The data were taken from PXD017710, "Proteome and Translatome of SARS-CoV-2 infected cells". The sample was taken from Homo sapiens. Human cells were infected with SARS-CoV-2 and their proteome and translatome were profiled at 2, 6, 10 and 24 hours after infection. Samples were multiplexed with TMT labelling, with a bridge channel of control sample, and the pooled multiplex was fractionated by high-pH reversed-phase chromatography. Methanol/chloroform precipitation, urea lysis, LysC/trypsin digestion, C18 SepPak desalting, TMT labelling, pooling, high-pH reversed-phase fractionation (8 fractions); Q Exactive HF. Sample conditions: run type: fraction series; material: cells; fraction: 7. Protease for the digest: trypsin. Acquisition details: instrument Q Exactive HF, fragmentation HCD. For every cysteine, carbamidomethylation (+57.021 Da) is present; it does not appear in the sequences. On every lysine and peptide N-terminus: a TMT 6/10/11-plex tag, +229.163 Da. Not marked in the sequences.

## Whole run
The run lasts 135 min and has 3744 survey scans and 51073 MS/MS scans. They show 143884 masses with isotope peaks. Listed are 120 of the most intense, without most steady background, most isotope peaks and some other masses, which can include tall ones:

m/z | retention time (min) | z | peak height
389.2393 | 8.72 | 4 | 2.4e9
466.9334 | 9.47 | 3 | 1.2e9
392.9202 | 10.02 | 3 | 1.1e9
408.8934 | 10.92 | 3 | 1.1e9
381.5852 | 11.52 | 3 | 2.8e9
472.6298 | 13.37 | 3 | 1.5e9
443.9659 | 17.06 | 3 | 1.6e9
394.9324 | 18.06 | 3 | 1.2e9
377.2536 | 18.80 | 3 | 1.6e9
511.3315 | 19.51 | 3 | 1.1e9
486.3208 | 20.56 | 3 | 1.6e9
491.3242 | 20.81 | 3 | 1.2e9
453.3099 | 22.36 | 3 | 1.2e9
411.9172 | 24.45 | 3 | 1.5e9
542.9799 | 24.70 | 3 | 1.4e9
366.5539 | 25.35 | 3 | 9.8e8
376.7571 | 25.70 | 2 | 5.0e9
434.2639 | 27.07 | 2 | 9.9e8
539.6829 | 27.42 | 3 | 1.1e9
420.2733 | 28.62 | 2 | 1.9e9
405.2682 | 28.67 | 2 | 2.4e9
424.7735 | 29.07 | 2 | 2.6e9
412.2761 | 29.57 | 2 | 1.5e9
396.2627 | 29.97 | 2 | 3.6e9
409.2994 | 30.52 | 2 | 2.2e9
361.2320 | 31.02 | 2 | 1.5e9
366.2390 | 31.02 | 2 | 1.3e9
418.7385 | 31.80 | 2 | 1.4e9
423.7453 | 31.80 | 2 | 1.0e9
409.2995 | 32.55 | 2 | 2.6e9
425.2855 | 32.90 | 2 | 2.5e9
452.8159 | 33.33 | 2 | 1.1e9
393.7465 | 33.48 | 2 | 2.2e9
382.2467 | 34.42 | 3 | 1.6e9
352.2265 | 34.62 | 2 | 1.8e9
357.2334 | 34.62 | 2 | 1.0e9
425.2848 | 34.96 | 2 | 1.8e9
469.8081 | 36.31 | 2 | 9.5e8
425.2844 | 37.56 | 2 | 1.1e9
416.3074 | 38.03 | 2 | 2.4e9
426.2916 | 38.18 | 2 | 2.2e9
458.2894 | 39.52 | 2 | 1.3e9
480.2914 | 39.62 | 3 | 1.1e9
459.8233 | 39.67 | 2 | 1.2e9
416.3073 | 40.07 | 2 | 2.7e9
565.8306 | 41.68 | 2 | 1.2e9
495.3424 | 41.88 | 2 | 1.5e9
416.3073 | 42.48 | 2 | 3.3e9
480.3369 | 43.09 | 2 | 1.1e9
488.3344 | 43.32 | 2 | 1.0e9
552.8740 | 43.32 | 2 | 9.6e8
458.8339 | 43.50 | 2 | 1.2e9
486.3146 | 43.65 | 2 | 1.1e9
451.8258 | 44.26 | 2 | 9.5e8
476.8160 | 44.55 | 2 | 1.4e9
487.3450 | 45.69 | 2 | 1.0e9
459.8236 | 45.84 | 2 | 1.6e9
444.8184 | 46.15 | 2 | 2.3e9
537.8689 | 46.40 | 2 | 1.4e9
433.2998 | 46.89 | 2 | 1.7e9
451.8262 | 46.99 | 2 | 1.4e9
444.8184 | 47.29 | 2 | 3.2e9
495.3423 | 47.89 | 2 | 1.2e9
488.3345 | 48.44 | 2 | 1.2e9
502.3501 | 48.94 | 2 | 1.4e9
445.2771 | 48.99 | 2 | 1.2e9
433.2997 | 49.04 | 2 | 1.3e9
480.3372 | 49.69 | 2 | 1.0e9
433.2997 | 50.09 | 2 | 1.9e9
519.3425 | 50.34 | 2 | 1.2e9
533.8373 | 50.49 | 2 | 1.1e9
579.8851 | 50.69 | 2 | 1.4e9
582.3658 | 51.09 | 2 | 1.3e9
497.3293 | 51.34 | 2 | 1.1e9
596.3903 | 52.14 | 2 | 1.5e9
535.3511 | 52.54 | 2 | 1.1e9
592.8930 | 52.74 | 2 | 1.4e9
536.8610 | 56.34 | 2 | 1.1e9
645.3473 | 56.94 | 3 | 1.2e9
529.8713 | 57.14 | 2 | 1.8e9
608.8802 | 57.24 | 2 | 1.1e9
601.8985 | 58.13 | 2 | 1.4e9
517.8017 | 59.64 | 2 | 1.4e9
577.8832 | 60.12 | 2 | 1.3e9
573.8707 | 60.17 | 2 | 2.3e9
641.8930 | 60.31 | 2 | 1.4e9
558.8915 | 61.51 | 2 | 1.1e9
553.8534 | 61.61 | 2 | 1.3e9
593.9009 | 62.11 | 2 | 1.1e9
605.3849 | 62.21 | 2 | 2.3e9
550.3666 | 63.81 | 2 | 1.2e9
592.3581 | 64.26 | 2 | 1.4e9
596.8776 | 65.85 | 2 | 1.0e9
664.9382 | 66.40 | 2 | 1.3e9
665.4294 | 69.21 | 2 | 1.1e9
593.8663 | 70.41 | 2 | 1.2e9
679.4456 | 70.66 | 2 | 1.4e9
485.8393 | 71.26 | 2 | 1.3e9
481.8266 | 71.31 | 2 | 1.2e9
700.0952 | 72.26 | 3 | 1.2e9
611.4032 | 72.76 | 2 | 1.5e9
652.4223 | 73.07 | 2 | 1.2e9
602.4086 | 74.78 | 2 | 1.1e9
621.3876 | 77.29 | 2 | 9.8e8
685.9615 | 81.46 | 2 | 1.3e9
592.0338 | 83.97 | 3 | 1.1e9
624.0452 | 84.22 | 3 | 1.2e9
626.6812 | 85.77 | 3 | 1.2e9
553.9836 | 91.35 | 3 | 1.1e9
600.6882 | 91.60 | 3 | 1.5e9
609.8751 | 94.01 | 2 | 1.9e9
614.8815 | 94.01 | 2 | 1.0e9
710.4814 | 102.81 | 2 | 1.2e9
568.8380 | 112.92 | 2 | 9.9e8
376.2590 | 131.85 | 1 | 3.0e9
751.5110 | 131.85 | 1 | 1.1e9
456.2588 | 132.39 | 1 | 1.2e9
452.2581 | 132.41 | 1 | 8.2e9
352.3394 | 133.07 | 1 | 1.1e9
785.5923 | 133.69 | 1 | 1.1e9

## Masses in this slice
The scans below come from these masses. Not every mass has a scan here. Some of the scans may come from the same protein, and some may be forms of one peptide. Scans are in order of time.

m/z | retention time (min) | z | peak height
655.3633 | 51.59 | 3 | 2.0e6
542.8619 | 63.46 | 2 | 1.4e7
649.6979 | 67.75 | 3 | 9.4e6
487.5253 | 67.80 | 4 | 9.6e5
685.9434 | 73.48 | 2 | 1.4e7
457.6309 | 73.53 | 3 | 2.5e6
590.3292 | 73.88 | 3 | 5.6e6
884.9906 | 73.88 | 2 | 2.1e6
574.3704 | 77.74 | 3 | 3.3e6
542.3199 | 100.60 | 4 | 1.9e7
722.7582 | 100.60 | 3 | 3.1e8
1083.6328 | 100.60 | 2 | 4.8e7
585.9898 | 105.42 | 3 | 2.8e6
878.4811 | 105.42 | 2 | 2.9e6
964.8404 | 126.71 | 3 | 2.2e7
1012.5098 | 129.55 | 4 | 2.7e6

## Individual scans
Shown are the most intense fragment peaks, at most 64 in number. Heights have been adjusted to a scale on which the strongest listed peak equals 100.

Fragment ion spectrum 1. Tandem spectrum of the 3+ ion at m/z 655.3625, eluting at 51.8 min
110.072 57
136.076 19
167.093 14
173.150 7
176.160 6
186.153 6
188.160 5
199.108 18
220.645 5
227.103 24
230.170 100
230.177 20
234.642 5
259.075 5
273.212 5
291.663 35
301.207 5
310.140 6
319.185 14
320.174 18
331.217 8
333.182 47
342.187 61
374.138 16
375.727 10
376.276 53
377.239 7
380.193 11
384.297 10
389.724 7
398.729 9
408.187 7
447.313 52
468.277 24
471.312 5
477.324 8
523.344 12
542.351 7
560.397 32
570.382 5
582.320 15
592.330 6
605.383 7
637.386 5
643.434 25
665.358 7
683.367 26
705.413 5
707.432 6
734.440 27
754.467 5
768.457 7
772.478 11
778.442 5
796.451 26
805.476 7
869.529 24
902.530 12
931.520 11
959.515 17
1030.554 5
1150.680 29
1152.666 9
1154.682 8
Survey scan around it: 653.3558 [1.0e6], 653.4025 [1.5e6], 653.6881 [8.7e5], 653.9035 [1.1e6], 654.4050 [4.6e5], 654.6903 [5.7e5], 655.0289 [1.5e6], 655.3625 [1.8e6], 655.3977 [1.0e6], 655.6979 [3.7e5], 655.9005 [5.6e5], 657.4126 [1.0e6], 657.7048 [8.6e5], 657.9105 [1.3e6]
Peptide call: THNTLYAPEM[Oxidation]LAK picked at isotope +1 [99%]
Protein: Exportin-5 (XPO5, Q9HAV4)
Identified fragments: imm. H at 110.07, imm. Y at 136.08, int. PE-CO at 199.11, int. PE at 227.10, intact tag at 230.17, b2++ at 234.64, b3++ at 291.66, b1 at 331.22, b4-H2O++ at 333.18, b4++ at 342.19, int. PEM[Oxidation] at 374.14, y1 at 376.28, b5-H2O++ at 389.72, b5++ at 398.73, y2 at 447.31, b2 at 468.28, y3 at 560.40, b3 at 582.32, y4-CH4SO at 643.43, b4-H2O at 665.36, b4 at 683.37, y4 at 707.43, a5 at 768.46, y5-CH4SO at 772.48, b5-H2O at 778.44, b5 at 796.45, y6-CH4SO at 869.53, a6 at 931.52, b6 at 959.52, b7 at 1030.55

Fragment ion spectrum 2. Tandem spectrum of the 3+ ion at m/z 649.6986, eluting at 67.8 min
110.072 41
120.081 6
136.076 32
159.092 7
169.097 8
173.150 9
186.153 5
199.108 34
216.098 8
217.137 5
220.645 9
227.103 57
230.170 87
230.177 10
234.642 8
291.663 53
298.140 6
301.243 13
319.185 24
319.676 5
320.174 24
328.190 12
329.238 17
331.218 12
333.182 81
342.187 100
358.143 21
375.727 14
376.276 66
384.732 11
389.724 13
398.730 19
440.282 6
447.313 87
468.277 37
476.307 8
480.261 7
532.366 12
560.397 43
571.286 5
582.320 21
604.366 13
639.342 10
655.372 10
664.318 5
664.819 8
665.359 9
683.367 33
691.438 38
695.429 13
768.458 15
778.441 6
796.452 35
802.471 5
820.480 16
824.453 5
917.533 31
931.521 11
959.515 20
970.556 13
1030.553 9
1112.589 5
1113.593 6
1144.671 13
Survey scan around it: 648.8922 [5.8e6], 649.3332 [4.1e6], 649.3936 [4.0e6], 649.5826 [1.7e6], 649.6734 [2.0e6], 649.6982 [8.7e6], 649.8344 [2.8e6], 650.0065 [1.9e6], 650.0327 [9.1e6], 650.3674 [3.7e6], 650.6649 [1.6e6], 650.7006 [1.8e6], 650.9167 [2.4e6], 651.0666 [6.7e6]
Peptide call: THNTLYAPEMLAK [99%]
Protein: Exportin-5 (XPO5, Q9HAV4)
Identified fragments: imm. H at 110.07, imm. Y at 136.08, int. AP at 169.10, int. PE-CO at 199.11, int. NT at 216.10, int. PE at 227.10, intact tag at 230.17, b2++ at 234.64, b3++ at 291.66, int. APE at 298.14, b1 at 331.22, b4-H2O++ at 333.18, b4++ at 342.19, int. PEM at 358.14, y1 at 376.28, b5-H2O++ at 389.72, b5++ at 398.73, a2 at 440.28, y2 at 447.31, b2 at 468.28, b6++ at 480.26, y3 at 560.40, b3 at 582.32, a4 at 655.37, b4-H2O at 665.36, b4 at 683.37, y4 at 691.44, a5 at 768.46, b5-H2O at 778.44, b5 at 796.45, y5-H2O at 802.47, y5 at 820.48, y6 at 917.53, a6 at 931.52, b6 at 959.52, y7-H2O at 970.56, b7 at 1030.55

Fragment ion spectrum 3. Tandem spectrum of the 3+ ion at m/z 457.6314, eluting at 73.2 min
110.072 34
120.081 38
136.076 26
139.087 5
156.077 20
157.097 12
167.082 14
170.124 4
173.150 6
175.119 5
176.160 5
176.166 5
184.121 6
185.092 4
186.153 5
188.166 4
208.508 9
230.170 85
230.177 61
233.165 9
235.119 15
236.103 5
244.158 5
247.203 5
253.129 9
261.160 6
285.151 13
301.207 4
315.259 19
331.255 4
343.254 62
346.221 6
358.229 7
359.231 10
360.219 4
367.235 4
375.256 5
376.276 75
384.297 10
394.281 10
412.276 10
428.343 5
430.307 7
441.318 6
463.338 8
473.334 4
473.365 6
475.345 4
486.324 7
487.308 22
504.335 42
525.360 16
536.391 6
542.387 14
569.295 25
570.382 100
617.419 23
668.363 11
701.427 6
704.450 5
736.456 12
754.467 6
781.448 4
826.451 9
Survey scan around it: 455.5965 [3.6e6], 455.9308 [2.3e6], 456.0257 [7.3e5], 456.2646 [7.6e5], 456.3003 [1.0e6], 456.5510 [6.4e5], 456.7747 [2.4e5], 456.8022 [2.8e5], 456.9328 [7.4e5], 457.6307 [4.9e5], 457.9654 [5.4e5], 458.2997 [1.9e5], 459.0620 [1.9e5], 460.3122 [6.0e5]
Peptide call: LLNPSLQK [99%]
Protein: Exportin-5 (XPO5, Q9HAV4)
Identified fragments: intact tag at 230.17, y2-NH3++ at 244.16, a1 at 315.26, b1 at 343.25, y1 at 376.28, a2 at 428.34, y2-H2O at 486.32, y2-NH3 at 487.31, y2 at 504.34, a3 at 542.39, b3 at 570.38, y3 at 617.42, y4 at 704.45, b5-H2O at 736.46, b5 at 754.47

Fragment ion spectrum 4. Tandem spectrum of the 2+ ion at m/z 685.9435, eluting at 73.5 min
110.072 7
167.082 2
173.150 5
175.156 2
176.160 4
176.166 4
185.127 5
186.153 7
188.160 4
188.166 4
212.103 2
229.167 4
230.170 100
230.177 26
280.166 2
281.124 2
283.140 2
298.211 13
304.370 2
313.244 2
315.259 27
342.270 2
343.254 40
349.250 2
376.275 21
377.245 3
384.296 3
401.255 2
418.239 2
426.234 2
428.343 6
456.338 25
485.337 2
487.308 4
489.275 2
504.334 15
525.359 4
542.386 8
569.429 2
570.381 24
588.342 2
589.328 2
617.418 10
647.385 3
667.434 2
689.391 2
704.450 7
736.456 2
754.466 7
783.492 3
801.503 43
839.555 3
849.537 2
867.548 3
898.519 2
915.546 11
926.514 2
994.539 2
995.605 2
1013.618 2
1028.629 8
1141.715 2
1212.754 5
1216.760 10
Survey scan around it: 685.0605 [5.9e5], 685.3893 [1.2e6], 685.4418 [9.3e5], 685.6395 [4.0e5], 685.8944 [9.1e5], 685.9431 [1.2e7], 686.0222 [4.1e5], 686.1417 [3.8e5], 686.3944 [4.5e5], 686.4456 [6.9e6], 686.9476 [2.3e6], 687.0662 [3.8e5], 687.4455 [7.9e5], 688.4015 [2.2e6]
Same neutral mass as scan 3, at another charge and at about the same time. Shared peaks include that scan's b1, b3, b5, y1, y2, y3 and y4.
Peptide call: LLNPSLQK [99%]
Protein: Exportin-5 (XPO5, Q9HAV4)
Identified fragments: int. NP at 212.10, intact tag at 230.17, a1 at 315.26, b1 at 343.25, y1 at 376.28, y5++ at 401.26, int. PSLQ at 426.23, a2 at 428.34, b2 at 456.34, y2-NH3 at 487.31, y2 at 504.33, a3 at 542.39, b3 at 570.38, y3 at 617.42, b4 at 667.43, y4 at 704.45, b5-H2O at 736.46, b5 at 754.47, y5-H2O at 783.49, y5 at 801.50, a6 at 839.56, b6-H2O at 849.54, b6 at 867.55, y6-NH3 at 898.52, y6 at 915.55, b7 at 995.61, y7 at 1028.63

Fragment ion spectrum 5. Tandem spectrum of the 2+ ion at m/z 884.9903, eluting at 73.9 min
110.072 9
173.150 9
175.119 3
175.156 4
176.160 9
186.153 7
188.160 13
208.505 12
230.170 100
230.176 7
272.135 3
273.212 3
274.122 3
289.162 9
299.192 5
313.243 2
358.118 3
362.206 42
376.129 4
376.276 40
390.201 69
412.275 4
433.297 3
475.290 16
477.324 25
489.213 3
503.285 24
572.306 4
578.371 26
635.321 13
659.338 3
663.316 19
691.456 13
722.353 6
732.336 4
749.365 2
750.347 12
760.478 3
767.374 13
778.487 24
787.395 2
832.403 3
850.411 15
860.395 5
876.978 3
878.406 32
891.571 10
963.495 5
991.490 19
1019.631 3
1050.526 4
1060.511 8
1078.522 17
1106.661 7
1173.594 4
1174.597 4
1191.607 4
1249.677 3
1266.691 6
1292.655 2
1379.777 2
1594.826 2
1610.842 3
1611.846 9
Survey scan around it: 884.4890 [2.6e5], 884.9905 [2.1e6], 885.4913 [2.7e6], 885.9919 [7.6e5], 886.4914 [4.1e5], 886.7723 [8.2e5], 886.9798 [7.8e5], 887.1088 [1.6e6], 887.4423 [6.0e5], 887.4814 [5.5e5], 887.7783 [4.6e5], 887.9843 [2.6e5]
Peptide call: CICSQLSLTTK [99%]
Protein: Secernin-1 (SCRN1, Q12765)
Identified fragments: intact tag at 230.17, int. IC at 274.12, int. CSQ-H2O at 358.12, a1 at 362.21, int. CSQ at 376.13, y1 at 376.28, b1 at 390.20, a2 at 475.29, y2 at 477.32, int. ICSQ at 489.21, b2 at 503.29, y3 at 578.37, a3 at 635.32, b3 at 663.32, y4 at 691.46, a4 at 722.35, b4-H2O at 732.34, b4 at 750.35, y5-H2O at 760.48, y5 at 778.49, a5 at 850.41, b5-H2O at 860.40, b5 at 878.41, y6 at 891.57, a6 at 963.50, b6 at 991.49, y7 at 1019.63, a7 at 1050.53, b7-H2O at 1060.51, b7 at 1078.52, y8 at 1106.66, b8-H2O at 1173.59, b8-H2O iso1 at 1174.60, b8 at 1191.61, y9-NH3 at 1249.68, y9 at 1266.69, b9 at 1292.66, y10 at 1379.78

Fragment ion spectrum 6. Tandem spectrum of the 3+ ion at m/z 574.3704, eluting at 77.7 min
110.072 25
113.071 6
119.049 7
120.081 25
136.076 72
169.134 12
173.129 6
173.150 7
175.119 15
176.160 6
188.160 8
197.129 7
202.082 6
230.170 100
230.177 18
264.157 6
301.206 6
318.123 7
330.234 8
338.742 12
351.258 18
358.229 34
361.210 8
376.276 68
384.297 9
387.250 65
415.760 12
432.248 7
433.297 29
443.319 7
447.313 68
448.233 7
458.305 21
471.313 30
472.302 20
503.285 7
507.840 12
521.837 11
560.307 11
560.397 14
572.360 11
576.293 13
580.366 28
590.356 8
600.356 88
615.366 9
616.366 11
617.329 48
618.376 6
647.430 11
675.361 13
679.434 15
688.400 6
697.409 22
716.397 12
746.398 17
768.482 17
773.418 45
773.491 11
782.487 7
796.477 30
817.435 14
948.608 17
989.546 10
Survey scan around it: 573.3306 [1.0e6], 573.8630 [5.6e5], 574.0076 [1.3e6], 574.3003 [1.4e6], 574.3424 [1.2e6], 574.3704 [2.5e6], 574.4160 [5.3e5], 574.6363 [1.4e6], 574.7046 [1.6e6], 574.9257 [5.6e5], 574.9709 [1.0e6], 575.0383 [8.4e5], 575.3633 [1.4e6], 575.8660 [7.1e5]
Peptide call: AKDGLVVFGK [99%]
Protein: Secernin-1 (SCRN1, Q12765)
Identified fragments: imm. F at 120.08, intact tag at 230.17, b1 at 301.21, y1 at 376.28, b3++ at 387.25, b4++ at 415.76, y2 at 433.30, b5++ at 472.30, b6++ at 521.84, y3 at 580.37, y4 at 679.43, b3 at 773.49, y7 at 948.61

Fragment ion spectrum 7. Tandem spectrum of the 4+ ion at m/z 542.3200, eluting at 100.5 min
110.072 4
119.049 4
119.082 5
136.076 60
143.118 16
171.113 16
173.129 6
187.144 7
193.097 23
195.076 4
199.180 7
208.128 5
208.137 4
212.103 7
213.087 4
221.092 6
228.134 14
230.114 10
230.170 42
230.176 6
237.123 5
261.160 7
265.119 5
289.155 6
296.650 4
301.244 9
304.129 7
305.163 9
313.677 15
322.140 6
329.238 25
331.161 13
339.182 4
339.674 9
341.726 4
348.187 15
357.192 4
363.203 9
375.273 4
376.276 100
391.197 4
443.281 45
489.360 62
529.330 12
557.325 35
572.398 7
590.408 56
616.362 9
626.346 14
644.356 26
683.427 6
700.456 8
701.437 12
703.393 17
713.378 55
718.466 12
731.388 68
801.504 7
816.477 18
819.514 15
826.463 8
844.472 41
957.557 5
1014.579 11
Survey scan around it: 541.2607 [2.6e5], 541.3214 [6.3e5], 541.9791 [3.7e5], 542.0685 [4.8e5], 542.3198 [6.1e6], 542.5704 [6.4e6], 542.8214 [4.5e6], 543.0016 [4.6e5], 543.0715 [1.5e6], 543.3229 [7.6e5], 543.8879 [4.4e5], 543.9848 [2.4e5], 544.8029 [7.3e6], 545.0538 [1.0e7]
Peptide call: VNNSSLIGLGYTQTLK [99%]
Protein: Non-selective voltage-gated ion channel VDAC1 (VDAC1, P21796)
Identified fragments: imm. Y at 136.08, int. IG-CO at 143.12, int. IG at 171.11, int. GY-CO at 193.10, int. TQ-H2O at 212.10, int. GY at 221.09, int. GLG at 228.13, int. TQ at 230.11, intact tag at 230.17, int. YT-CO at 237.12, int. YT at 265.12, a1 at 301.24, int. GYT-H2O at 304.13, int. GYT at 322.14, b1 at 329.24, int. TQT at 331.16, y1 at 376.28, int. GLGY at 391.20, b2 at 443.28, y2 at 489.36, a3 at 529.33, b3 at 557.33, y3-H2O at 572.40, y3 at 590.41, a4 at 616.36, b4-H2O at 626.35, b4 at 644.36, y4-H2O at 700.46, y4-NH3 at 701.44, a5 at 703.39, b5-H2O at 713.38, y4 at 718.47, b5 at 731.39, y5-H2O at 801.50, a6 at 816.48, y5 at 819.51, b6-H2O at 826.46, b6 at 844.47, b7 at 957.56, b8 at 1014.58

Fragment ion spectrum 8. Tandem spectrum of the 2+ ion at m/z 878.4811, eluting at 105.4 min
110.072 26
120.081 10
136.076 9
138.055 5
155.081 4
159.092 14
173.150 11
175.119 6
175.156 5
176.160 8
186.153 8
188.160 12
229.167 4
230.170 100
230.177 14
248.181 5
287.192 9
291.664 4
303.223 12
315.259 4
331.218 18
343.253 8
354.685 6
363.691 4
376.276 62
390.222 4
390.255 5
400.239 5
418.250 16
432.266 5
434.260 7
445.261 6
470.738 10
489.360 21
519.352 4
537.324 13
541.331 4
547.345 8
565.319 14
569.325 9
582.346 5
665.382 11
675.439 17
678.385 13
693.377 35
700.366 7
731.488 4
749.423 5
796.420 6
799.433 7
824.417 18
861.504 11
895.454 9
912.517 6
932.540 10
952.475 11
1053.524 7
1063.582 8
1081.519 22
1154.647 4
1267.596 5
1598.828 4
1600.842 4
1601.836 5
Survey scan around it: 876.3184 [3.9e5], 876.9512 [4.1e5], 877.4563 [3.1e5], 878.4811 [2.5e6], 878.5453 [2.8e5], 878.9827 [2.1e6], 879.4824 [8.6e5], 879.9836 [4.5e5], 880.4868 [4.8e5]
Peptide call: TSFQMAGEWLK [99%]
Protein: Exportin-5 (XPO5, Q9HAV4)
Identified fragments: imm. F at 120.08, imm. W at 159.09, intact tag at 230.17, a1 at 303.22, b1 at 331.22, y1 at 376.28, a2 at 390.26, b2-H2O at 400.24, b2 at 418.25, y2 at 489.36, a3 at 537.32, b3 at 565.32, a4 at 665.38, y3 at 675.44, b4 at 693.38, a5 at 796.42, b5 at 824.42, y5 at 861.50, b6 at 895.45, y6 at 932.54, b7 at 952.48, a8 at 1053.52, y7 at 1063.58, b8 at 1081.52, b9 at 1267.60

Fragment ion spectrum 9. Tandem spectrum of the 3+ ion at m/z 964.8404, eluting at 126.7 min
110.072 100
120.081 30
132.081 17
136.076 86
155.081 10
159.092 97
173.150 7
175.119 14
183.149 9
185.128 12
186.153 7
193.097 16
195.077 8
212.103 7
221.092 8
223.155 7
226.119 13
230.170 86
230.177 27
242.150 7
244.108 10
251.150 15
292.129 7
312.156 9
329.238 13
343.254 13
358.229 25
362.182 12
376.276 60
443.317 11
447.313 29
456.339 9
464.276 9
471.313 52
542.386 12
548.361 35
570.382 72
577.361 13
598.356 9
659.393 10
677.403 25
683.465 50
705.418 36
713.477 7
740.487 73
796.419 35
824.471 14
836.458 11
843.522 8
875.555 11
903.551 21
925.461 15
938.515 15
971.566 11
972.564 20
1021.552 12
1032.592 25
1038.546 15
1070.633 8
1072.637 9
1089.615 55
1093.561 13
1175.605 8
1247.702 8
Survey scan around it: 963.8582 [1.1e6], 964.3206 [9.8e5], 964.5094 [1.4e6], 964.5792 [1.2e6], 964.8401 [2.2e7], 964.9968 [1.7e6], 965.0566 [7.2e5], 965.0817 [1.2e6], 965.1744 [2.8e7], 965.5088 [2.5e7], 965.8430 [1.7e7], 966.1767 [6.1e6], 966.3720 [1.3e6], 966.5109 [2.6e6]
Peptide call: GALVLGYEGWLAGYQM[Oxidation]NFETAK [99%]
Protein: Non-selective voltage-gated ion channel VDAC1 (VDAC1, P21796)
Identified fragments: imm. F at 120.08, imm. Y at 136.08, imm. W at 159.09, int. AL at 185.13, int. GY-CO at 193.10, int. GY at 221.09, intact tag at 230.17, int. LAG at 242.15, int. GW at 244.11, int. YQ at 292.13, b2 at 358.23, y1 at 376.28, a3 at 443.32, y2 at 447.31, b3 at 471.31, a4 at 542.39, y3 at 548.36, b4 at 570.38, y4-H2O at 659.39, y4 at 677.40, b5 at 683.47, b6 at 740.49, y5 at 824.47, a7 at 875.56, b7 at 903.55, y6 at 938.52, y7-CH4SO at 1021.55, b8 at 1032.59, b9 at 1089.62

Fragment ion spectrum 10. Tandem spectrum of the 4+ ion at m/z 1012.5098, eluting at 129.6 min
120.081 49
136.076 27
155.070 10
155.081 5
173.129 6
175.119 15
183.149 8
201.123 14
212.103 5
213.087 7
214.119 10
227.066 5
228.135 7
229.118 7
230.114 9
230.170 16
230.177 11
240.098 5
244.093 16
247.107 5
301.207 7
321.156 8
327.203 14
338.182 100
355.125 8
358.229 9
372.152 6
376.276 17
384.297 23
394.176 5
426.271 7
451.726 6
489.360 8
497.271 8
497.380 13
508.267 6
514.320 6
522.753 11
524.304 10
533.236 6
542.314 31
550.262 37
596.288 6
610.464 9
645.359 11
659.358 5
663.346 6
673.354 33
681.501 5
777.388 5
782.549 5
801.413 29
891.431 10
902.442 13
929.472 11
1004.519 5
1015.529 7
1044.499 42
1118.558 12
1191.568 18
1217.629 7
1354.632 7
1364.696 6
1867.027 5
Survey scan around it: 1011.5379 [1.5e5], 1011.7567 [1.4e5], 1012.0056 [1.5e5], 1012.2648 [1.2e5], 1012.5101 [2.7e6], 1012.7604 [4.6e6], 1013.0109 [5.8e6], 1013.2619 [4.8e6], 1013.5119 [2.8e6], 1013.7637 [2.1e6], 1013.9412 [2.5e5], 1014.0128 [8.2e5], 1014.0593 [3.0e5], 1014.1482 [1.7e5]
Peptide call: AGPSMQQDFYTVEDLATQLLSSAFVNLNNIPDYR [99%]
Protein: Exportin-5 (XPO5, Q9HAV4)
Identified fragments: imm. F at 120.08, imm. Y at 136.08, int. GP at 155.08, int. TV-CO at 173.13, y1 at 175.12, int. TV at 201.12, int. TQ-H2O at 212.10, int. PD at 213.09, int. VN at 214.12, int. NL at 228.14, int. VE at 229.12, int. TQ at 230.11, intact tag at 230.17, int. QD at 244.09, b1 at 301.21, y2-NH3 at 321.16, int. VNL at 327.20, y2 at 338.18, b2 at 358.23, int. QQD at 372.15, a4 at 514.32, b4-H2O at 524.30, y4-NH3 at 533.24, b4 at 542.31, y4 at 550.26, a5 at 645.36, y5 at 663.35, b5 at 673.35, y6 at 777.39, b6 at 801.41, y7 at 891.43, b7 at 929.47, y8 at 1004.52, b8 at 1044.50, y9 at 1118.56, b9 at 1191.57, y10 at 1217.63, b10 at 1354.63, y11 at 1364.70

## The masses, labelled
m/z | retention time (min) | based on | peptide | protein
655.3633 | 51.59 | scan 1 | THNTLYAPEM[Oxidation]LAK picked at isotope +1 | XPO5
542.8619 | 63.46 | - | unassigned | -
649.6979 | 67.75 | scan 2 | THNTLYAPEMLAK | XPO5
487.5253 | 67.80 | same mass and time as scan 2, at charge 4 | THNTLYAPEMLAK | XPO5
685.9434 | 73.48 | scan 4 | LLNPSLQK | XPO5
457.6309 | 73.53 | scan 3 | LLNPSLQK | XPO5
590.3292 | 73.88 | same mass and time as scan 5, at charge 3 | CICSQLSLTTK | SCRN1
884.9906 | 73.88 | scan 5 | CICSQLSLTTK | SCRN1
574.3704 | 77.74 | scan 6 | AKDGLVVFGK | SCRN1
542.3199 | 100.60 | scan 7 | VNNSSLIGLGYTQTLK | VDAC1
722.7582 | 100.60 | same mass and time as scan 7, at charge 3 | VNNSSLIGLGYTQTLK | VDAC1
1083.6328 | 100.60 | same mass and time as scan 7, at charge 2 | VNNSSLIGLGYTQTLK | VDAC1
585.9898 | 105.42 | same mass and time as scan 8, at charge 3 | TSFQMAGEWLK | XPO5
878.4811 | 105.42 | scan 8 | TSFQMAGEWLK | XPO5
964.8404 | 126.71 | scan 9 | GALVLGYEGWLAGYQM[Oxidation]NFETAK | VDAC1
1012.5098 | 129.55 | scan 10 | AGPSMQQDFYTVEDLATQLLSSAFVNLNNIPDYR | XPO5

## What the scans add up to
- Scans 1, 2, 3, 4, 8 and 10: 4 peptides of Exportin-5 (XPO5, Q9HAV4). These scans cover residues 457-467, 782-794, 854-887 and 1133-1140 of its 1204 residues.
- Scans 5 and 6: 2 peptides of Secernin-1 (SCRN1, Q12765). These scans cover residues 17-26 and 186-196 of its 414 residues.
- Scans 7 and 9: 2 peptides of Non-selective voltage-gated ion channel VDAC1 (VDAC1, P21796). These scans cover residues 140-161 and 237-252 of its 283 residues.